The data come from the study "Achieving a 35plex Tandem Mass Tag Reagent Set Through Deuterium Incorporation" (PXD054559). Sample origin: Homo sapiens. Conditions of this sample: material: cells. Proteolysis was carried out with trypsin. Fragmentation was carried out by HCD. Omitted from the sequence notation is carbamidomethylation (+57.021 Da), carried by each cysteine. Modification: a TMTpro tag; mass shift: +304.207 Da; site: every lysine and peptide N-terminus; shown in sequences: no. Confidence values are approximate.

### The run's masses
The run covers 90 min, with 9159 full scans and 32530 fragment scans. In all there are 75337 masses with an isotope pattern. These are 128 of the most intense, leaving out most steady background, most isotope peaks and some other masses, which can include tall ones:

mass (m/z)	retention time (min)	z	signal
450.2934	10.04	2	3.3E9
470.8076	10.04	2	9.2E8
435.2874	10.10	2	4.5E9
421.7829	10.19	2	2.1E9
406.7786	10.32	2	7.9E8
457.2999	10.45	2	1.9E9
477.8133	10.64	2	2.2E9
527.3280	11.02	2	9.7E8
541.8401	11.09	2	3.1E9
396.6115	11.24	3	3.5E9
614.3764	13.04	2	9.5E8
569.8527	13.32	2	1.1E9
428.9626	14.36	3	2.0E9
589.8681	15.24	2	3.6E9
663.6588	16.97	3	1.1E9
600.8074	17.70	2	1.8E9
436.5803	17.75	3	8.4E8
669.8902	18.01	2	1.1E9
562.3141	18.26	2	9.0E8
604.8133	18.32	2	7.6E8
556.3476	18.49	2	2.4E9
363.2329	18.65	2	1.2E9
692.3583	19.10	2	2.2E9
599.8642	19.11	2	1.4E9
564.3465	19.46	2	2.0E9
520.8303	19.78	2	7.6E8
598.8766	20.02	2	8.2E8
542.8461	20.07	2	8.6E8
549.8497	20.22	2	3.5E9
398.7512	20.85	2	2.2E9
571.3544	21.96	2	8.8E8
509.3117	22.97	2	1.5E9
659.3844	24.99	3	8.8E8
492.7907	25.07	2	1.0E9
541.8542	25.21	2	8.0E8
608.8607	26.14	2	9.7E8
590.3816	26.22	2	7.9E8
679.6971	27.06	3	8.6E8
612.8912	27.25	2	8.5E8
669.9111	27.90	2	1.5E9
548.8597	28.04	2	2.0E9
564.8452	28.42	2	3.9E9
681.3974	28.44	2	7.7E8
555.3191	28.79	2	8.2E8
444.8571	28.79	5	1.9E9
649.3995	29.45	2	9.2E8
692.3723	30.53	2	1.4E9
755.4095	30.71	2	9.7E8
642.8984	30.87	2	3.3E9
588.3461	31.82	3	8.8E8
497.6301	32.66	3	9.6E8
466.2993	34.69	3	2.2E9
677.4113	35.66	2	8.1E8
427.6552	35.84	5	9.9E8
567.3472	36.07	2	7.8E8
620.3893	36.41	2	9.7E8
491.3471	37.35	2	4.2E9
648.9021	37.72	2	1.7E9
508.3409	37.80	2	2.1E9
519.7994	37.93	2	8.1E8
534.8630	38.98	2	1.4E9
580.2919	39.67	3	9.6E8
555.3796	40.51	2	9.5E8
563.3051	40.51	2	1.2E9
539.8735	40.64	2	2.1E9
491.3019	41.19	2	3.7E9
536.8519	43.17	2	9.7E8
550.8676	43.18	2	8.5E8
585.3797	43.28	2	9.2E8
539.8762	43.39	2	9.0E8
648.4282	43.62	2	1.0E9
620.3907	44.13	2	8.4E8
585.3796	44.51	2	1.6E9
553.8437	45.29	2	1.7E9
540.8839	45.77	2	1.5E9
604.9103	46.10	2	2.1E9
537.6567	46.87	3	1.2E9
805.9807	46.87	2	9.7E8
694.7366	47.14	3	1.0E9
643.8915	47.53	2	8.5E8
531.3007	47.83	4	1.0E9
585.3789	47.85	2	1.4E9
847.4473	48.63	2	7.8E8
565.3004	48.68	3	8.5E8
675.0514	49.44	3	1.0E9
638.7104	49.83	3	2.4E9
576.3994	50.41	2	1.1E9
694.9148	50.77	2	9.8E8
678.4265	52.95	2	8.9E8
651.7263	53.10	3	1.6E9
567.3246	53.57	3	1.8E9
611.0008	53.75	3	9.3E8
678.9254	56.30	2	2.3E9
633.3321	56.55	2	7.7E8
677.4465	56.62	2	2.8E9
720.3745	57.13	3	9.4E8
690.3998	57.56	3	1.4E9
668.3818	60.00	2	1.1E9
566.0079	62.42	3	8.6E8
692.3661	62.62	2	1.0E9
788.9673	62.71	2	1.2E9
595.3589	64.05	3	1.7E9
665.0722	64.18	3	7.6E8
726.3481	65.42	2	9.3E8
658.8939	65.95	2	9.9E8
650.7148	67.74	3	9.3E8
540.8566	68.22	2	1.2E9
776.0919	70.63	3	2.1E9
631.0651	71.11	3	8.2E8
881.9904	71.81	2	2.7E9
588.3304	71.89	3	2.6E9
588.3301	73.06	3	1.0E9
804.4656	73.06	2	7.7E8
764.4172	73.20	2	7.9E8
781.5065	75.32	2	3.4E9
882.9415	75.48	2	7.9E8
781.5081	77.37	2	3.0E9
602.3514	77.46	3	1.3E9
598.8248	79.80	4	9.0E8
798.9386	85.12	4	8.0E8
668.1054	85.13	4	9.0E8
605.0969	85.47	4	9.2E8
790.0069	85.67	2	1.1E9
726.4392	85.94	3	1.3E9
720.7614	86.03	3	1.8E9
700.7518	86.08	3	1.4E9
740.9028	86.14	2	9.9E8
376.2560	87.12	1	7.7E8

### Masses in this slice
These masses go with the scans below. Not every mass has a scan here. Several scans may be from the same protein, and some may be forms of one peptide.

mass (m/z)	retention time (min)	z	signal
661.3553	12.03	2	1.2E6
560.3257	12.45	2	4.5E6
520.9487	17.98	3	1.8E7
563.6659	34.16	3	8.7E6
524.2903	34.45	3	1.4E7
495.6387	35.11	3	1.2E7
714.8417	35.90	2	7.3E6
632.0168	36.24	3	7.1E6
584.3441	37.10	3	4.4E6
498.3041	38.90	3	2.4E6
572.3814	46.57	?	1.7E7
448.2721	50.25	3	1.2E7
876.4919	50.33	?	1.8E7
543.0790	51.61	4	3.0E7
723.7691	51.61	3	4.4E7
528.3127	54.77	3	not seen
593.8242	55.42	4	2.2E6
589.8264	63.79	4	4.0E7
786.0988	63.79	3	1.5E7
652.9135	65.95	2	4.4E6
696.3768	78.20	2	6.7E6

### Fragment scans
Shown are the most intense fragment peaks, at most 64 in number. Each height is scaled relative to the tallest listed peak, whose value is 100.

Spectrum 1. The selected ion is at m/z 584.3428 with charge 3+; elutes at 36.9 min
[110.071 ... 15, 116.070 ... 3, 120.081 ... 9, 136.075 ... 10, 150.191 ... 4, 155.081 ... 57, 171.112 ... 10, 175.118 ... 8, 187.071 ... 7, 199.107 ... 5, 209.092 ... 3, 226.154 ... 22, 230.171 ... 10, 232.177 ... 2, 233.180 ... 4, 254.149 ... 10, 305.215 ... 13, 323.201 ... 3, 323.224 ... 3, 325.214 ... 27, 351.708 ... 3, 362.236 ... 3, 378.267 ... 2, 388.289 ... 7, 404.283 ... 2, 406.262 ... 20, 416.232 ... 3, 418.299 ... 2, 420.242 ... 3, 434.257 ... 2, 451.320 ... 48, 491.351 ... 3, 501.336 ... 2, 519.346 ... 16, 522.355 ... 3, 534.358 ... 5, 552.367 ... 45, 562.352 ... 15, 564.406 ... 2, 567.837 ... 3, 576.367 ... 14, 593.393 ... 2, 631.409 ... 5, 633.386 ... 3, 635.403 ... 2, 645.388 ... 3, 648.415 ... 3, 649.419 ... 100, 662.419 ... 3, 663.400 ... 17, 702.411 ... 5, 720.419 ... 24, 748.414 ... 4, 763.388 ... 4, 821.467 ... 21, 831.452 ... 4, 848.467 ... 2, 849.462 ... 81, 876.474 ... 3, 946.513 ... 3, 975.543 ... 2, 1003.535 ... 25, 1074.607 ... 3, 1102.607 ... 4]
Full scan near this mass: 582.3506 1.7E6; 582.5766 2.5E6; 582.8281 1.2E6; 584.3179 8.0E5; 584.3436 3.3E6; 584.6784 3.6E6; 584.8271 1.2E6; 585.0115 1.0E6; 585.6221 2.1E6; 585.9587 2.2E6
Call: TIGSGEPGVPTK
Conf.: 99%
Source protein: RNA-binding protein 26 (RBM26, Q5T8P6)
What each peak is: 451.320 -> y1, 552.367 -> y2, 649.419 -> y3, 325.214 -> y3++, 406.262 -> b1, 519.346 -> b2, 576.367 -> b3, 663.400 -> b4, 720.419 -> b5, 849.462 -> b6, 946.513 -> b7, 1003.535 -> b8, 1102.607 -> b9, 534.358 -> y2-H2O, 631.409 -> y3-H2O, 501.336 -> b2-H2O, 645.388 -> b4-H2O, 702.411 -> b5-H2O, 831.452 -> b6-H2O, 378.267 -> a1, 491.351 -> a2, 635.403 -> a4, 821.467 -> a6, 975.543 -> a8, 1074.607 -> a9, 155.081 -> int. PG, 171.112 -> int. IG, 187.071 -> int. GE, 199.107 -> int. PT, 254.149 -> int. PGV, 305.215 -> intact tag

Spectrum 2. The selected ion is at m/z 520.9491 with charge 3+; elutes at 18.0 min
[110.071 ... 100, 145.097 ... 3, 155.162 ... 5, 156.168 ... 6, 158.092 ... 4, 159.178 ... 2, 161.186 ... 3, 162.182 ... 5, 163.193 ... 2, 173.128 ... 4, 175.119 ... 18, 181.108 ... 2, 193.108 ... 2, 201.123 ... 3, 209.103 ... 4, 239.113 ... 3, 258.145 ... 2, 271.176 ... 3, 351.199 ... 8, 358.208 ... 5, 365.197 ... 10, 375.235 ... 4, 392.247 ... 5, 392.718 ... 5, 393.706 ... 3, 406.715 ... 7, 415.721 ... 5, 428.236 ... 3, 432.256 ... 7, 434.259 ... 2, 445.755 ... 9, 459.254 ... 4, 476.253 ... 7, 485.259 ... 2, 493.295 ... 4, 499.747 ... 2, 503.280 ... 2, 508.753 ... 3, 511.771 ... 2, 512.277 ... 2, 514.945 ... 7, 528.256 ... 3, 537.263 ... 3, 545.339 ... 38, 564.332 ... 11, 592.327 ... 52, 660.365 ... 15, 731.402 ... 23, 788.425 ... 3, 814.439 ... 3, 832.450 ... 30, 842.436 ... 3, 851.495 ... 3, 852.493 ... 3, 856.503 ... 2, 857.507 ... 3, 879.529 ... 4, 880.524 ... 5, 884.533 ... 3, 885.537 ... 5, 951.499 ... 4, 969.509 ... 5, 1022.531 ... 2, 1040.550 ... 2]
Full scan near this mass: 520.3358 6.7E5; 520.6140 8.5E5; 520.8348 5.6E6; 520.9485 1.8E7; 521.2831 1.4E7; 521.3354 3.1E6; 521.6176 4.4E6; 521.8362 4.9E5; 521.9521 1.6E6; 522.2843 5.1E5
Call: SEAHTADGISIR
Conf.: 99%
Source protein: DNA ligase 3 (LIG3, P49916)
What each peak is: 175.119 -> y1, 375.235 -> y3, 545.339 -> y5, 660.365 -> y6, 731.402 -> y7, 832.450 -> y8, 969.509 -> y9, 485.259 -> y9++, 1040.550 -> y10, 392.247 -> b1, 592.327 -> b3, 365.197 -> b4++, 415.721 -> b5++, 508.753 -> b7++, 537.263 -> b8++, 158.092 -> y1-NH3, 271.176 -> y2-NH3, 358.208 -> y3-NH3, 814.439 -> y8-H2O, 951.499 -> y9-H2O, 476.253 -> y9-H2O++, 1022.531 -> y10-H2O, 511.771 -> y10-H2O++, 503.280 -> b2-H2O, 406.715 -> b5-H2O++, 499.747 -> b7-H2O++, 528.256 -> b8-H2O++, 493.295 -> a2, 564.332 -> a3, 514.945 -> precursor-H2O+++, 173.128 -> int. IS-CO, 181.108 -> int. AH-CO, 201.123 -> int. IS, 209.103 -> int. AH, 239.113 -> int. HT, 258.145 -> int. GIS, 110.071 -> immonium H, 512.277 -> y10-H2O++ M+1

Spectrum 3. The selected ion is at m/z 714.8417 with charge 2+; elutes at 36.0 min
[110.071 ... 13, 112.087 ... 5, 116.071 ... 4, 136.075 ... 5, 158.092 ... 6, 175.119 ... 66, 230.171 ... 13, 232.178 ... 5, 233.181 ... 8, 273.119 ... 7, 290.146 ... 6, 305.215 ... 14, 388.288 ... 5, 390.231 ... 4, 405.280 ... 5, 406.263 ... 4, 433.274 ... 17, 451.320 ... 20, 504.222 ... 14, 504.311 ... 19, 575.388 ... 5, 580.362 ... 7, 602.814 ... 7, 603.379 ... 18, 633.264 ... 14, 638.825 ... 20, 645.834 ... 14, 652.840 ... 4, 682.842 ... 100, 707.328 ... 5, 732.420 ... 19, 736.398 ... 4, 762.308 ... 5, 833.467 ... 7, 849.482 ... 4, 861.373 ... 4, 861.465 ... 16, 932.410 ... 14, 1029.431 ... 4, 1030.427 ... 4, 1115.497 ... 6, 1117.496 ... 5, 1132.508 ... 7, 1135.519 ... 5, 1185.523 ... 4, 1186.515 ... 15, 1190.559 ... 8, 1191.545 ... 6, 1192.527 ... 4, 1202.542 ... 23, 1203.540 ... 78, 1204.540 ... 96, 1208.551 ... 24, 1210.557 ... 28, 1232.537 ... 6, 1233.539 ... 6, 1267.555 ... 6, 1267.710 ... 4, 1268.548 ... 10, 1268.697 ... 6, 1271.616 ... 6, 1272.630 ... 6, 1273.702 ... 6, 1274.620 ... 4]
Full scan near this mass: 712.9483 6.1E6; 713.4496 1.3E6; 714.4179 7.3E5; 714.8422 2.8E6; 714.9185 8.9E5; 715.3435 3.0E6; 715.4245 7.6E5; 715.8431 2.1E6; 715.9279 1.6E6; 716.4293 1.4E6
Call: QAVEEM(ox)MDR
Conf.: 60%
Could also be: QAVEEMM(ox)DR (prob. 40%)
Localization is not certain.
Source protein: Shootin-1 (SHTN1, A0MZ66)
What each peak is (best match): 175.119 -> y1, 290.146 -> y2, 433.274 -> b1, 504.311 -> b2, 603.379 -> b3, 732.420 -> b4, 861.465 -> b5, 158.092 -> y1-NH3, 273.119 -> y2-NH3, 504.222 -> y4-CH4SO, 633.264 -> y5-CH4SO, 762.308 -> y6-CH4SO, 861.373 -> y7-CH4SO, 932.410 -> y8-CH4SO, 405.280 -> a1, 575.388 -> a3, 833.467 -> a5, 682.842 -> precursor-CH4SO++, 112.087 -> immonium R-NH3, 305.215 -> intact tag

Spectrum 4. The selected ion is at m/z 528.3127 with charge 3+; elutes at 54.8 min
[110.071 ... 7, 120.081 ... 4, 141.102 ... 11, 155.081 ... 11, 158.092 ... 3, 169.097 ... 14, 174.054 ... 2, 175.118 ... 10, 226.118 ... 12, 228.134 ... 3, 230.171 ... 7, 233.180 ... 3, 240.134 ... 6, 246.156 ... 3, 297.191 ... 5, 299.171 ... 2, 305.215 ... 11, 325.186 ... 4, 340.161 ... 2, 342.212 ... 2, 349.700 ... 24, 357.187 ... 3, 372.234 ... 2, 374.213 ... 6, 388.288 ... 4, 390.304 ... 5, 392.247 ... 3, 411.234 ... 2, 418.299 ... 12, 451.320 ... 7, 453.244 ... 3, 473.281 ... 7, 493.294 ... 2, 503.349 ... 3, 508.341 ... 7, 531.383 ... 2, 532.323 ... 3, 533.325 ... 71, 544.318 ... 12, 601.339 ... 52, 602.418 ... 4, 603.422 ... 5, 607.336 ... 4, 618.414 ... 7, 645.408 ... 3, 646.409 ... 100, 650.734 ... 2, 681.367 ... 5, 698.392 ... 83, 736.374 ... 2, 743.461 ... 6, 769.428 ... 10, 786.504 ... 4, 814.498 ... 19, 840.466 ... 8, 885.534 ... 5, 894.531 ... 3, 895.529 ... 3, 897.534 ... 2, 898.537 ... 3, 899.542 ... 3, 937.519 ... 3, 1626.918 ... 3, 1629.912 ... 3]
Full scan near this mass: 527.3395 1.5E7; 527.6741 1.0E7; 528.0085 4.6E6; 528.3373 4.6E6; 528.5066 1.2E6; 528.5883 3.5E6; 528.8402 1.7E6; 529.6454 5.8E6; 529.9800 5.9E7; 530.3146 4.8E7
Call: LDLPAAPGAVQAR
Conf.: 99%
Source protein: PHD and RING finger domain-containing protein 1 (PHRF1, Q9P1Y6)
What each peak is: 175.118 -> y1, 246.156 -> y2, 374.213 -> y3, 473.281 -> y4, 544.318 -> y5, 601.339 -> y6, 698.392 -> y7, 349.700 -> y7++, 769.428 -> y8, 840.466 -> y9, 937.519 -> y10, 418.299 -> b1, 533.325 -> b2, 646.409 -> b3, 743.461 -> b4, 814.498 -> b5, 885.534 -> b6, 158.092 -> y1-NH3, 357.187 -> y3-NH3, 681.367 -> y7-NH3, 390.304 -> a1, 618.414 -> a3, 786.504 -> a5, 141.102 -> int. PA-CO, 155.081 -> int. PG, 169.097 -> int. PA, 226.118 -> int. APG, 228.134 -> int. VQ, 240.134 -> int. PAA, 299.171 -> int. AVQ, 325.186 -> int. PGAV, 453.244 -> int. PGAVQ, 305.215 -> intact tag

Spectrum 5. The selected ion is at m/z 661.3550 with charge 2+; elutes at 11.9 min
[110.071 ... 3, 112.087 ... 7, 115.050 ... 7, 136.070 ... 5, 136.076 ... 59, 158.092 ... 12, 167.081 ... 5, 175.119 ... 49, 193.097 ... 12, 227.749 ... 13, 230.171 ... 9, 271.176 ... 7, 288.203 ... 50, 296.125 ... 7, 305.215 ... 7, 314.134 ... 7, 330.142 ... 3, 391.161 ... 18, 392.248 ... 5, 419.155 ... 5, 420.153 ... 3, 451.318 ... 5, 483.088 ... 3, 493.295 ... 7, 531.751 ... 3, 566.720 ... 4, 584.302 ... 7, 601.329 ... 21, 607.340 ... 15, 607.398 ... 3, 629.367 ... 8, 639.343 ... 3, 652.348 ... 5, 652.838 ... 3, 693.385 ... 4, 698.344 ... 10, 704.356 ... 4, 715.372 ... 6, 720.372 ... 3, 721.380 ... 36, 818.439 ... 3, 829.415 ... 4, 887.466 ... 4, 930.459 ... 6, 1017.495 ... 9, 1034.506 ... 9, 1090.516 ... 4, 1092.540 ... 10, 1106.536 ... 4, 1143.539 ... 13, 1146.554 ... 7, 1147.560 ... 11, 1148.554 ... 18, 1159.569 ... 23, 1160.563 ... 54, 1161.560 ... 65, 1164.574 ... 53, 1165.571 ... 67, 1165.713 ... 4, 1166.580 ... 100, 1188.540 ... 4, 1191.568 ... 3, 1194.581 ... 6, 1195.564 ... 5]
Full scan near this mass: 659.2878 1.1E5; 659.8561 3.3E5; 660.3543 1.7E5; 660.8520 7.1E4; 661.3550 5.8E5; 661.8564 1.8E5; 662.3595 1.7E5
Call: STNNPSELR
Conf.: 99%
Source protein: COP9 signalosome complex subunit 3 (COPS3, Q9UNS2)
What each peak is: 175.119 -> y1, 288.203 -> y2, 601.329 -> y5, 715.372 -> y6, 829.415 -> y7, 930.459 -> y8, 392.248 -> b1, 493.295 -> b2, 607.340 -> b3, 721.380 -> b4, 818.439 -> b5, 1034.506 -> b7, 158.092 -> y1-NH3, 271.176 -> y2-NH3, 584.302 -> y5-NH3, 698.344 -> y6-NH3, 704.356 -> b4-NH3, 693.385 -> a4, 652.348 -> precursor-H2O++, 652.838 -> precursor-NH3++, 296.125 -> int. PSE-H2O, 314.134 -> int. PSE, 330.142 -> int. TNN, 112.087 -> immonium R-NH3, 305.215 -> intact tag

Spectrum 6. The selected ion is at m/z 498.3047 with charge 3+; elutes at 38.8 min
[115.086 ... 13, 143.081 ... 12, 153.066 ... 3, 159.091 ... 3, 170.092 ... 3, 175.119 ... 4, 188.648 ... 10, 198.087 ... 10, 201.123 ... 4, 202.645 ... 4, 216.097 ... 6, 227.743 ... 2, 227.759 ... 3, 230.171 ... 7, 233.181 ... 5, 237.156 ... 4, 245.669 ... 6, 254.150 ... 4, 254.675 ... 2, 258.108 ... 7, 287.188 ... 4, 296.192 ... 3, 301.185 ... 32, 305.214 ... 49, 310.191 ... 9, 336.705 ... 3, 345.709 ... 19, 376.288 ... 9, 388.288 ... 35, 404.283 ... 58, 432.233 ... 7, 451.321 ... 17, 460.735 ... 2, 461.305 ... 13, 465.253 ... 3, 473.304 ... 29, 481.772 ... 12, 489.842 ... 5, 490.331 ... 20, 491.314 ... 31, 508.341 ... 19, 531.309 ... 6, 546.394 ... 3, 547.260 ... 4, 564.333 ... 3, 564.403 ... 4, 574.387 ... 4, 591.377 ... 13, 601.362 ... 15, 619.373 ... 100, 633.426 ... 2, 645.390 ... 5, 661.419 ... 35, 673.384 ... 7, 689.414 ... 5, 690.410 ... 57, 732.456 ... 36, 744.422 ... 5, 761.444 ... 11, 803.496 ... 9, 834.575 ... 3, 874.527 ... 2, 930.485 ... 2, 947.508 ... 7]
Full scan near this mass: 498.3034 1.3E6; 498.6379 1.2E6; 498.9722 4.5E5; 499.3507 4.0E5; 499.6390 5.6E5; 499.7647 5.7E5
Call: VSQAAAD(-h2o)LK
Conf.: 90%
Source protein: Guanine nucleotide-binding protein G(I)/G(S)/G(O) subunit gamma-5 (GNG5, P63218) (or a close relative)
What each peak is: 451.321 -> y1, 564.403 -> y2, 661.419 -> y3, 732.456 -> y4, 803.496 -> y5, 874.527 -> y6, 404.283 -> b1, 491.314 -> b2, 619.373 -> b3, 690.410 -> b4, 761.444 -> b5, 546.394 -> y2-H2O, 473.304 -> b2-H2O, 601.362 -> b3-H2O, 673.384 -> b4-NH3, 744.422 -> b5-NH3, 376.288 -> a1, 591.377 -> a3, 115.086 -> int. AA-CO, 143.081 -> int. AA, 198.087 -> int. SQ-H2O, 216.097 -> int. SQ, 305.214 -> intact tag

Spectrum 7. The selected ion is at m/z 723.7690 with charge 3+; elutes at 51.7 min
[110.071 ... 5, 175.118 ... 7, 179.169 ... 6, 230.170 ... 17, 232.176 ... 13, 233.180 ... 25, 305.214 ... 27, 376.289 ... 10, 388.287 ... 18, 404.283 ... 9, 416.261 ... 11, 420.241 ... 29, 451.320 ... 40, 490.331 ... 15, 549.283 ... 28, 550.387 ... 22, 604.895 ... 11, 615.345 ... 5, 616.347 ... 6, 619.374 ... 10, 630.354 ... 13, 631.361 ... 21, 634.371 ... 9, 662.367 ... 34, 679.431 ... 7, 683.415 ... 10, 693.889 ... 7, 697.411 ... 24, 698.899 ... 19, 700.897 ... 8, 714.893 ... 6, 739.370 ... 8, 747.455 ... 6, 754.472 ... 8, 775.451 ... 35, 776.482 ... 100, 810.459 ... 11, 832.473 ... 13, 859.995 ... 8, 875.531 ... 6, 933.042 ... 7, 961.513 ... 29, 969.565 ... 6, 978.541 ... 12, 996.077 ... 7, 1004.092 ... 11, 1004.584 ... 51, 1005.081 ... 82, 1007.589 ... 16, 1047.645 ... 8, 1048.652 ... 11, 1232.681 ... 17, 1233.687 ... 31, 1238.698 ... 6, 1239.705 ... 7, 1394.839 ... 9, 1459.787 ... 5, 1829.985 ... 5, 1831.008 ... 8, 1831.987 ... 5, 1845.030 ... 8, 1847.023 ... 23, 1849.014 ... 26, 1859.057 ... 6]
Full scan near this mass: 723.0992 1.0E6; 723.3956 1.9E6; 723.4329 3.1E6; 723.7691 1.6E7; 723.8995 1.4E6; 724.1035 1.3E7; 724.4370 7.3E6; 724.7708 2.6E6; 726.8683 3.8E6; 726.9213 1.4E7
Call: DELLGEKPEVK
Conf.: 99%
Source protein: Nuclear factor 1 C-type (NFIC, P08651)
What each peak is: 451.320 -> y1, 550.387 -> y2, 679.431 -> y3, 776.482 -> y4, 604.895 -> y5++, 1394.839 -> y7, 754.472 -> y8++, 875.531 -> y10++, 420.241 -> b1, 549.283 -> b2, 662.367 -> b3, 775.451 -> b4, 832.473 -> b5, 961.513 -> b6, 697.411 -> b7++, 810.459 -> b9++, 859.995 -> b10++, 634.371 -> a3, 747.455 -> a4, 619.374 -> int. GEK, 305.214 -> intact tag

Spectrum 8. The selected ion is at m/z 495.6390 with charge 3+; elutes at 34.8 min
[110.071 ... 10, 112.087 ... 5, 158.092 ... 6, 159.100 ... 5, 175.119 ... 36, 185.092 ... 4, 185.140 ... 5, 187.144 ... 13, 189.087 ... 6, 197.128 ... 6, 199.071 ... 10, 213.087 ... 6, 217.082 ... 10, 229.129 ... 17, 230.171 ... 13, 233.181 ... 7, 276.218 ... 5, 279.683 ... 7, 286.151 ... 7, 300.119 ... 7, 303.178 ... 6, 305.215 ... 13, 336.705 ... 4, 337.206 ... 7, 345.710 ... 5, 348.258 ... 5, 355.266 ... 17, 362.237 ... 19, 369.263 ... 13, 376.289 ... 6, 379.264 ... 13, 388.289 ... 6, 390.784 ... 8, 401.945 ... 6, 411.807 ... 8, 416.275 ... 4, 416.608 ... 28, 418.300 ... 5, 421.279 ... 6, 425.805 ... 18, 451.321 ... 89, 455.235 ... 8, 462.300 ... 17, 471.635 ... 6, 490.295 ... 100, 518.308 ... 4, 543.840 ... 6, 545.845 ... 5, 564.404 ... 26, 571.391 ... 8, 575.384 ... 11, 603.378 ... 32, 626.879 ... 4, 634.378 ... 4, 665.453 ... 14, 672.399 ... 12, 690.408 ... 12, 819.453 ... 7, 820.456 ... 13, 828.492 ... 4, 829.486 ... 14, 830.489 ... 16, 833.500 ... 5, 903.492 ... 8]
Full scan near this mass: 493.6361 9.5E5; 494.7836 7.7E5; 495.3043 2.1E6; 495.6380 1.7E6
Call: GQISETLK via the M+1 peak
Conf.: 99%
Source protein: Hexokinase-1 (HK1, P19367)
What each peak is: 451.321 -> y1, 564.404 -> y2, 665.453 -> y3, 362.237 -> b1, 490.295 -> b2, 603.378 -> b3, 690.408 -> b4, 819.453 -> b5, 672.399 -> b4-H2O, 462.300 -> a2, 575.384 -> a3, 189.087 -> int. SE-CO, 199.071 -> int. SE-H2O, 217.082 -> int. SE, 305.215 -> intact tag, 820.456 -> b5 M+1

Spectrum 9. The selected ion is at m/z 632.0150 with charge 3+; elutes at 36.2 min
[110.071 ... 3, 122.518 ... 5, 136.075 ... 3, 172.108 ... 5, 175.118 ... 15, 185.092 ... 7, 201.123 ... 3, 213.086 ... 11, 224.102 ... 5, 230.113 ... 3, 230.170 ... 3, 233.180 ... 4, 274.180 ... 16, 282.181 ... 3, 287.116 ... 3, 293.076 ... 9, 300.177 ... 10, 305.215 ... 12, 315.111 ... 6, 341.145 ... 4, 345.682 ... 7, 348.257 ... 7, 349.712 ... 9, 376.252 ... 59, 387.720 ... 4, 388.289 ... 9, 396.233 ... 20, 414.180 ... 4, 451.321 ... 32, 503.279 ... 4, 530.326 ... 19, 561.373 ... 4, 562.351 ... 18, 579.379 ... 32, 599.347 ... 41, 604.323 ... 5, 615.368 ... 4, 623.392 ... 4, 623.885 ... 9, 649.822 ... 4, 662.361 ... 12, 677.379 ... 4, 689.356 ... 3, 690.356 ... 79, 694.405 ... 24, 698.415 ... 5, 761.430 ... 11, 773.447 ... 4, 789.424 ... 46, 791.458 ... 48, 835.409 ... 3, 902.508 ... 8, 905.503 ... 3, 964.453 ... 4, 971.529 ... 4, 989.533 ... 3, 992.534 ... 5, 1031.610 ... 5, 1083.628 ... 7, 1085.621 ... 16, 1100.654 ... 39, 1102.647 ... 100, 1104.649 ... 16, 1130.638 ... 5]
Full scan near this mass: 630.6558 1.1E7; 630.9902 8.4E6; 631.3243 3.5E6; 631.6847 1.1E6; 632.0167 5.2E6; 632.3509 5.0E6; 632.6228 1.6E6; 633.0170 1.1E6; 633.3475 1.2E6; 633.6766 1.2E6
Call: APGCVLSNPDQK
Conf.: 99%
Source protein: Nuclear factor 1 C-type (NFIC, P08651)
What each peak is: 451.321 -> y1, 579.379 -> y2, 694.405 -> y3, 791.458 -> y4, 396.233 -> y4++, 905.503 -> y5, 992.534 -> y6, 376.252 -> b1, 530.326 -> b3, 690.356 -> b4, 789.424 -> b5, 902.508 -> b6, 989.533 -> b7, 562.351 -> y2-NH3, 677.379 -> y3-NH3, 773.447 -> y4-H2O, 387.720 -> y4-NH3++, 971.529 -> b7-H2O, 348.257 -> a1, 662.361 -> a4, 761.430 -> a5, 185.092 -> int. PD-CO, 201.123 -> int. LS, 213.086 -> int. PD, 315.111 -> int. PGC, 341.145 -> int. PDQ, 414.180 -> int. PGCV, 305.215 -> intact tag

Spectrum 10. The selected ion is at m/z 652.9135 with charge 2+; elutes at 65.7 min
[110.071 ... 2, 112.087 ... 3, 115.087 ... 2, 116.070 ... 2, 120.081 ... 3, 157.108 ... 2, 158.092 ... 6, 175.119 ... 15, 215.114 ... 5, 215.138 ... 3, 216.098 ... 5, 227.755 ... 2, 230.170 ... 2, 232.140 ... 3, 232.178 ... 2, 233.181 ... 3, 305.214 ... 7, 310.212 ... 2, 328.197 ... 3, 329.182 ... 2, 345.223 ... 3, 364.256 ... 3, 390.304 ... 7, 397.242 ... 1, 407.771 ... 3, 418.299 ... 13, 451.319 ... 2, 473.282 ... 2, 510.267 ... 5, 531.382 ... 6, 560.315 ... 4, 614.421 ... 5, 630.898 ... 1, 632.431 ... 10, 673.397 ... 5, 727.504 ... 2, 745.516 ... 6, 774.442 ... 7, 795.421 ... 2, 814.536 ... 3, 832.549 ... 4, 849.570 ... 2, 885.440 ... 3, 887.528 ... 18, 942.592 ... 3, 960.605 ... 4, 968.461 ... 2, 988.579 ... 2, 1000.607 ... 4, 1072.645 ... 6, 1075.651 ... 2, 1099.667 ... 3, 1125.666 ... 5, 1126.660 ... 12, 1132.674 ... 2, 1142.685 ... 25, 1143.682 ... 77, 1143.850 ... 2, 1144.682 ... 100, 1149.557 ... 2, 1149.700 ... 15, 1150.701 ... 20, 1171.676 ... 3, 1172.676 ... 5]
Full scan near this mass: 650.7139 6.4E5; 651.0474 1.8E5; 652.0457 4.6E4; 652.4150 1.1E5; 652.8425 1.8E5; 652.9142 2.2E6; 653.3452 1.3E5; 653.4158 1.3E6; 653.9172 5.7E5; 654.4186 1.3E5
Call: ILTLSQIGR
Conf.: 99%
Source protein: 26S proteasome non-ATPase regulatory subunit 5 (PSMD5, Q16401)
What each peak is: 175.119 -> y1, 232.140 -> y2, 345.223 -> y3, 473.282 -> y4, 560.315 -> y5, 673.397 -> y6, 774.442 -> y7, 887.528 -> y8, 418.299 -> b1, 531.382 -> b2, 632.431 -> b3, 745.516 -> b4, 832.549 -> b5, 960.605 -> b6, 157.108 -> y1-H2O, 158.092 -> y1-NH3, 215.114 -> y2-NH3, 328.197 -> y3-NH3, 614.421 -> b3-H2O, 727.504 -> b4-H2O, 814.536 -> b5-H2O, 942.592 -> b6-H2O, 390.304 -> a1, 329.182 -> int. LSQ, 112.087 -> immonium R-NH3, 305.214 -> intact tag

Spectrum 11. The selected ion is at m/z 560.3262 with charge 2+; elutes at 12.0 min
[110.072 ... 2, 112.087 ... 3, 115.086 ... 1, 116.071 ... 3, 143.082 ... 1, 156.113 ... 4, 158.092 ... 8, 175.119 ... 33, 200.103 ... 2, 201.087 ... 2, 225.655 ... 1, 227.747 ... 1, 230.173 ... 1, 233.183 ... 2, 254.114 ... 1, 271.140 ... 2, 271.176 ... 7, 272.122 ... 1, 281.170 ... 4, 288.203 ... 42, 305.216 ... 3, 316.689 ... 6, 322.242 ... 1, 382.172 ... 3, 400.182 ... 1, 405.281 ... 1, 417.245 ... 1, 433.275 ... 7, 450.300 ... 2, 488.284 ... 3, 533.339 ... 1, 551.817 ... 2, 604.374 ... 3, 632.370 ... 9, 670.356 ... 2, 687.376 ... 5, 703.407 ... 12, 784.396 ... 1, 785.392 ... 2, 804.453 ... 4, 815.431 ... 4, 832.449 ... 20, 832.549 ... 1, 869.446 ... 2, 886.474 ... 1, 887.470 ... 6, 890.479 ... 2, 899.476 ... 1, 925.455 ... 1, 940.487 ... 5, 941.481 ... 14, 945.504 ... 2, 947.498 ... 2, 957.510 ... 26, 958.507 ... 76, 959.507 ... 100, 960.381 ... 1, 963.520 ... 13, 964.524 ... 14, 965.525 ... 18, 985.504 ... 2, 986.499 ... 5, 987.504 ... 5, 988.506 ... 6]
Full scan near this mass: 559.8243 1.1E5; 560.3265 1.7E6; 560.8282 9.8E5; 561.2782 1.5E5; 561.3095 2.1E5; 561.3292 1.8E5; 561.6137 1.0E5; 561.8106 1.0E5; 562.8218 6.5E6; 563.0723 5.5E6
Call: QQAAELR
Conf.: 95%
Source protein: 26S proteasome non-ATPase regulatory subunit 5 (PSMD5, Q16401)
What each peak is: 175.119 -> y1, 288.203 -> y2, 417.245 -> y3, 488.284 -> y4, 687.376 -> y6, 433.275 -> b1, 632.370 -> b3, 703.407 -> b4, 832.449 -> b5, 158.092 -> y1-NH3, 271.176 -> y2-NH3, 670.356 -> y6-NH3, 815.431 -> b5-NH3, 405.281 -> a1, 533.339 -> a2, 604.374 -> a3, 804.453 -> a5, 551.817 -> precursor-NH3++, 254.114 -> int. AAE-H2O, 271.140 -> int. QAA, 272.122 -> int. AAE, 400.182 -> int. QAAE, 112.087 -> immonium R-NH3, 305.216 -> intact tag

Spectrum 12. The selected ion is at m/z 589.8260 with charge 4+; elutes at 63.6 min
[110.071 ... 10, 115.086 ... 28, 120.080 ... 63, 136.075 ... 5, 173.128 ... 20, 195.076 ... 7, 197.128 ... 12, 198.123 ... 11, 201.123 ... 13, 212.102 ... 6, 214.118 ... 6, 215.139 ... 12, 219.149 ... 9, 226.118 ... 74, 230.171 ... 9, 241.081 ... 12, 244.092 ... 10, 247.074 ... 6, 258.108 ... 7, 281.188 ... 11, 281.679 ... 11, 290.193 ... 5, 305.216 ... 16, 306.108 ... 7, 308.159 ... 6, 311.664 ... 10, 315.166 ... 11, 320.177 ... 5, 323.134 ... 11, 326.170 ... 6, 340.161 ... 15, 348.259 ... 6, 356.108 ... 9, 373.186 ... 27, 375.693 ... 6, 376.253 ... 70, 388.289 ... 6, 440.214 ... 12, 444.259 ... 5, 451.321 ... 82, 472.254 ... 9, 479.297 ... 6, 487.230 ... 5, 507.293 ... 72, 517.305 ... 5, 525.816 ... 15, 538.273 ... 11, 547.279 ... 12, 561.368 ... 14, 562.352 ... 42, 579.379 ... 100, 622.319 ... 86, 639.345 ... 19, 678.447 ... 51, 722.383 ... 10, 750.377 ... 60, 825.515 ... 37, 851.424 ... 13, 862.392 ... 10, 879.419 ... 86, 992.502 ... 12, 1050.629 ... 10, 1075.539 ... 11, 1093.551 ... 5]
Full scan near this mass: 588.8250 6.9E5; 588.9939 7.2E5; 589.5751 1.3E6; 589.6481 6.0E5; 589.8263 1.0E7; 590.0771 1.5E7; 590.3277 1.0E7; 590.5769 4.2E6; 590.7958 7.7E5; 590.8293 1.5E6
Call: AMDQEITVNPQFVQK
Conf.: 99%
Source protein: COP9 signalosome complex subunit 3 (COPS3, Q9UNS2)
What each peak is: 451.321 -> y1, 579.379 -> y2, 290.193 -> y2++, 678.447 -> y3, 825.515 -> y4, 1050.629 -> y6, 525.816 -> y6++, 376.253 -> b1, 507.293 -> b2, 622.319 -> b3, 750.377 -> b4, 879.419 -> b5, 992.502 -> b6, 1093.551 -> b7, 561.368 -> y2-H2O, 562.352 -> y2-NH3, 281.679 -> y2-NH3++, 517.305 -> y6-NH3++, 862.392 -> b5-NH3, 1075.539 -> b7-H2O, 348.259 -> a1, 479.297 -> a2, 722.383 -> a4, 851.424 -> a5, 173.128 -> int. TV-CO, 197.128 -> int. IT-H2O, 198.123 -> int. PQ-CO, 201.123 -> int. TV, 212.102 -> int. NP, 214.118 -> int. VN, 215.139 -> int. IT, 226.118 -> int. PQ, 244.092 -> int. DQ, 247.074 -> int. MD, 258.108 -> int. QE, 315.166 -> int. TVN, 340.161 -> int. NPQ, 373.186 -> int. PQF, 472.254 -> int. PQFV, 487.230 -> int. NPQF, 120.080 -> immonium F, 305.216 -> intact tag

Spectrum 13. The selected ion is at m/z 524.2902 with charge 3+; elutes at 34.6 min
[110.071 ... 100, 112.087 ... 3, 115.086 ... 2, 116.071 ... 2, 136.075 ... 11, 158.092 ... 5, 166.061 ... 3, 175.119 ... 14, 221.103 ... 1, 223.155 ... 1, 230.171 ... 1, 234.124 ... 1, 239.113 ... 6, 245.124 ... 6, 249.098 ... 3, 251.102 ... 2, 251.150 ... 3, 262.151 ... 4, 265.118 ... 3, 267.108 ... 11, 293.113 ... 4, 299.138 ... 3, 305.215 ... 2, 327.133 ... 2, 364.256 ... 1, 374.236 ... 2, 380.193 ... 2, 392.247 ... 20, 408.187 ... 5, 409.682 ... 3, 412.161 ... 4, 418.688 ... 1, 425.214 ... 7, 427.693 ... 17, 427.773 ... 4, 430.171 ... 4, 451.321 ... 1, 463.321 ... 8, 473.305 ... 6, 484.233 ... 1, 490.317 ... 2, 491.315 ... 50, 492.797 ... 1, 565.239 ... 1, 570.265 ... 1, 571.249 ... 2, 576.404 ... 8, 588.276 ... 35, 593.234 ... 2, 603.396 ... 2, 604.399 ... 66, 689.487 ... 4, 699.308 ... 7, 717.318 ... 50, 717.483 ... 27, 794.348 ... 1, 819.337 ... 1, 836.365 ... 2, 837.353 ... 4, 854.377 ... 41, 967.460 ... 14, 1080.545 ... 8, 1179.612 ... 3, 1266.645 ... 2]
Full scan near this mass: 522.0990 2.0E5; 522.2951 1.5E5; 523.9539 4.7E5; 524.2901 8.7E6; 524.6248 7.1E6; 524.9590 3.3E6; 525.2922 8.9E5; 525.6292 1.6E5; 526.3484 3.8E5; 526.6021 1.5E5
Call: SVLIHEYYSR
Conf.: 99%
Source protein: Eukaryotic translation initiation factor 3 subunit F (EIF3F, O00303)
What each peak is: 175.119 -> y1, 262.151 -> y2, 425.214 -> y3, 588.276 -> y4, 717.318 -> y5, 854.377 -> y6, 427.693 -> y6++, 967.460 -> y7, 484.233 -> y7++, 1080.545 -> y8, 1179.612 -> y9, 392.247 -> b1, 491.315 -> b2, 604.399 -> b3, 717.483 -> b4, 427.773 -> b5++, 158.092 -> y1-NH3, 245.124 -> y2-NH3, 408.187 -> y3-NH3, 570.265 -> y4-H2O, 571.249 -> y4-NH3, 699.308 -> y5-H2O, 836.365 -> y6-H2O, 837.353 -> y6-NH3, 418.688 -> y6-H2O++, 473.305 -> b2-H2O, 463.321 -> a2, 576.404 -> a3, 689.487 -> a4, 223.155 -> int. IH-CO, 239.113 -> int. HE-CO, 249.098 -> int. HE-H2O, 251.102 -> int. YS, 251.150 -> int. IH, 265.118 -> int. EY-CO, 267.108 -> int. HE, 293.113 -> int. EY, 299.138 -> int. YY-CO, 327.133 -> int. YY, 380.193 -> int. IHE, 412.161 -> int. HEY-H2O, 430.171 -> int. HEY, 593.234 -> int. HEYY, 110.071 -> immonium H, 112.087 -> immonium R-NH3, 136.075 -> immonium Y, 305.215 -> intact tag

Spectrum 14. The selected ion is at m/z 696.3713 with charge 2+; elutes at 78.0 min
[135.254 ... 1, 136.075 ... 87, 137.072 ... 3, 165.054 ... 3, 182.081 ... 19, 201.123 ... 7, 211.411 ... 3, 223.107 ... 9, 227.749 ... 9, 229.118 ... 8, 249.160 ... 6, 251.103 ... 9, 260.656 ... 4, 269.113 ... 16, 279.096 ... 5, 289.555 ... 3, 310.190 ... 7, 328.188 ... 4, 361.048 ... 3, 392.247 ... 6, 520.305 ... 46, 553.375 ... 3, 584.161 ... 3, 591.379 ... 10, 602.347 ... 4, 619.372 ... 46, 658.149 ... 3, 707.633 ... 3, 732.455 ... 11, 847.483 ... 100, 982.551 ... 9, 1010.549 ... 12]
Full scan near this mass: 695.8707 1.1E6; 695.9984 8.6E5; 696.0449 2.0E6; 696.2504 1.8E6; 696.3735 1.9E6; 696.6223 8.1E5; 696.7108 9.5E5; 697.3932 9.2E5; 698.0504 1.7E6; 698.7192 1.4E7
Call: SQVLDYLSY
Conf.: 99%
Source protein: Prolyl 4-hydroxylase subunit alpha-2 (P4HA2, O15460)
What each peak is: 182.081 -> y1, 269.113 -> y2, 392.247 -> b1, 520.305 -> b2, 619.372 -> b3, 732.455 -> b4, 847.483 -> b5, 1010.549 -> b6, 251.103 -> y2-H2O, 602.347 -> b3-NH3, 591.379 -> a3, 982.551 -> a6, 201.123 -> int. LS, 229.118 -> int. LD, 279.096 -> int. DY, 328.188 -> int. VLD, 136.075 -> immonium Y

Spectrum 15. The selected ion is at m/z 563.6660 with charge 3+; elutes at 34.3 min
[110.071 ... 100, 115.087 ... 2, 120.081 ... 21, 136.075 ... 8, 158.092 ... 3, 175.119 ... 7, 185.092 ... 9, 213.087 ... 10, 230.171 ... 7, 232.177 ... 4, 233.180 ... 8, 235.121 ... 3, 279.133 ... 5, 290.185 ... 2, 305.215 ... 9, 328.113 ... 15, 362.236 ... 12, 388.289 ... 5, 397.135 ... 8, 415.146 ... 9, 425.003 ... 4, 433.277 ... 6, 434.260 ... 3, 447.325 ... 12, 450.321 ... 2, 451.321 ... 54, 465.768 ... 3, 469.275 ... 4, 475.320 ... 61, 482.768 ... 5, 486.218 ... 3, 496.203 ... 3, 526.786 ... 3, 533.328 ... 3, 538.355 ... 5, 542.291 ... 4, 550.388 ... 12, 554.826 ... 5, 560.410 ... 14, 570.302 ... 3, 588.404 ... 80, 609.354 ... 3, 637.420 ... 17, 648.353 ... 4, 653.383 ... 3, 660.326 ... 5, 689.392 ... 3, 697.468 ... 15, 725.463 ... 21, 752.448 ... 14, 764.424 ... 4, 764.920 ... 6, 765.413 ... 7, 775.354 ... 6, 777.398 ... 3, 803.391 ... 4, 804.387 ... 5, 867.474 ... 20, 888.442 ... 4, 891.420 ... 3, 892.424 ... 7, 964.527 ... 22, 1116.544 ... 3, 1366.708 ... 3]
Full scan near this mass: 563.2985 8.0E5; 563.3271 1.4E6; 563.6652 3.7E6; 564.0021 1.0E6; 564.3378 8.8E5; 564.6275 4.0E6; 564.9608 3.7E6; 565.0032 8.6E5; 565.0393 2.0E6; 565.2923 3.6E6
Call: GLIHPDDSVK
Conf.: 99%
Source protein: 26S proteasome non-ATPase regulatory subunit 5 (PSMD5, Q16401)
What each peak is: 451.321 -> y1, 550.388 -> y2, 637.420 -> y3, 752.448 -> y4, 867.474 -> y5, 964.527 -> y6, 482.768 -> y6++, 362.236 -> b1, 475.320 -> b2, 588.404 -> b3, 725.463 -> b4, 469.275 -> b6++, 526.786 -> b7++, 570.302 -> b8++, 542.291 -> y7-H2O++, 447.325 -> a2, 560.410 -> a3, 697.468 -> a4, 185.092 -> int. PD-CO, 213.087 -> int. PD, 235.121 -> int. HP, 328.113 -> int. PDD, 415.146 -> int. PDDS, 110.071 -> immonium H, 305.215 -> intact tag

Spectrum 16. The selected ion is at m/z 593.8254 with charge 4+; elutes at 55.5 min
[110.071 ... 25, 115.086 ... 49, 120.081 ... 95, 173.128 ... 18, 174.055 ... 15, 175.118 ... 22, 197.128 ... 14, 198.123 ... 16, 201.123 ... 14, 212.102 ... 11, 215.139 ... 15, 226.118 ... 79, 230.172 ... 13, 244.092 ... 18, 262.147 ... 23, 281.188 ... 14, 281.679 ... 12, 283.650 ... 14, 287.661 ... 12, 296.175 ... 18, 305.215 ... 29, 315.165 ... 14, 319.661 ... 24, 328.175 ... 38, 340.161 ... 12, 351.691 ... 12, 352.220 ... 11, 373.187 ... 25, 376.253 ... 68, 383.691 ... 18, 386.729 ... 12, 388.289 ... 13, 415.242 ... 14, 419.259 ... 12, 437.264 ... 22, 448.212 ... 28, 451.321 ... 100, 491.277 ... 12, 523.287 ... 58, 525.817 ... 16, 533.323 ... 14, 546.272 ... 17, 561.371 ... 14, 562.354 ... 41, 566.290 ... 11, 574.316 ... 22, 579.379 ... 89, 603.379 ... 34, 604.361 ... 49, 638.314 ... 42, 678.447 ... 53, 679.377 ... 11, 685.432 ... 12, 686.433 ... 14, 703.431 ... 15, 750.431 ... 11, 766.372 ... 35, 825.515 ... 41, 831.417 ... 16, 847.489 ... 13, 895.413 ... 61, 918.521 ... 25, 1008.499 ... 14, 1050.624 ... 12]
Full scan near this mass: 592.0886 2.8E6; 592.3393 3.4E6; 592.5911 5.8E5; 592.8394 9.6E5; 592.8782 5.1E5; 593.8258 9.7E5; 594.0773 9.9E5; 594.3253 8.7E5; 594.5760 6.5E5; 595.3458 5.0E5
Against scan 12, this peptide measures about 16.00 Da heavier. Shared peaks include scan 12's b1, y1, y2, y3, y4, y6 and y6++. Shifted by that mass: scan 12's b2 to 523.287, b3 to 638.314, b4 to 766.372, b5 to 895.413, b6 to 1008.499.
Call: AM(ox)DQEITVNPQFVQK
Conf.: 99%
Source protein: COP9 signalosome complex subunit 3 (COPS3, Q9UNS2)
What each peak is: 451.321 -> y1, 579.379 -> y2, 678.447 -> y3, 825.515 -> y4, 1050.624 -> y6, 525.817 -> y6++, 376.253 -> b1, 523.287 -> b2, 638.314 -> b3, 766.372 -> b4, 895.413 -> b5, 1008.499 -> b6, 561.371 -> y2-H2O, 562.354 -> y2-NH3, 281.679 -> y2-NH3++, 574.316 -> b3-CH4SO, 831.417 -> b5-CH4SO, 173.128 -> int. TV-CO, 197.128 -> int. IT-H2O, 198.123 -> int. PQ-CO, 201.123 -> int. TV, 212.102 -> int. NP, 215.139 -> int. IT, 226.118 -> int. PQ, 244.092 -> int. DQ, 315.165 -> int. TVN, 340.161 -> int. NPQ, 373.187 -> int. PQF, 120.081 -> immonium F, 305.215 -> intact tag

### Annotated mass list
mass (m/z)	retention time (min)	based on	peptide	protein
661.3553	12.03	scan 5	STNNPSELR	COPS3
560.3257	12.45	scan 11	QQAAELR	PSMD5
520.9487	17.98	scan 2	SEAHTADGISIR	LIG3
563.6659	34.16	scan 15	GLIHPDDSVK	PSMD5
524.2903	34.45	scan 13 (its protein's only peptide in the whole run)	SVLIHEYYSR	EIF3F (rests on one peptide)
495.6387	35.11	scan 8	GQISETLK via the M+1 peak	HK1
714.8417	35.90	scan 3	QAVEEM(ox)MDR (site uncertain)	SHTN1
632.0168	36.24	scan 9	APGCVLSNPDQK	NFIC
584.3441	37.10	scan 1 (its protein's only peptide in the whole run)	TIGSGEPGVPTK	RBM26 (rests on one peptide)
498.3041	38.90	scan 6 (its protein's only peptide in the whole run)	VSQAAAD(-h2o)LK	GNG5 (or a close relative) (rests on one peptide)
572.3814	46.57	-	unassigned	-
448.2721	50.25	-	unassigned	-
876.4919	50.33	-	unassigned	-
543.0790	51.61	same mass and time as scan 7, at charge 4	DELLGEKPEVK	NFIC
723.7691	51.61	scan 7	DELLGEKPEVK	NFIC
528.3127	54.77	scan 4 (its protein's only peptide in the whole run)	LDLPAAPGAVQAR	PHRF1 (rests on one peptide)
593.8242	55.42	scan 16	AM(ox)DQEITVNPQFVQK	COPS3
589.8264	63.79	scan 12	AMDQEITVNPQFVQK	COPS3
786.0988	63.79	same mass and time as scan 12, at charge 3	AMDQEITVNPQFVQK	COPS3
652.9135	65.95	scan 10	ILTLSQIGR	PSMD5
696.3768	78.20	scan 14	SQVLDYLSY	P4HA2

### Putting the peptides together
- Scans 5, 12 and 16: 2 peptides of COP9 signalosome complex subunit 3 (COPS3, Q9UNS2). These scans cover residues 268-276 and 392-406 of its 423 residues.
- Scans 7 and 9: 2 peptides of Nuclear factor 1 C-type (NFIC, P08651). These scans cover residues 59-69 and 101-112 of its 508 residues.
- Scans 10, 11 and 15: 3 peptides of 26S proteasome non-ATPase regulatory subunit 5 (PSMD5, Q16401). These scans cover residues 39-45 and 91-109 of its 504 residues.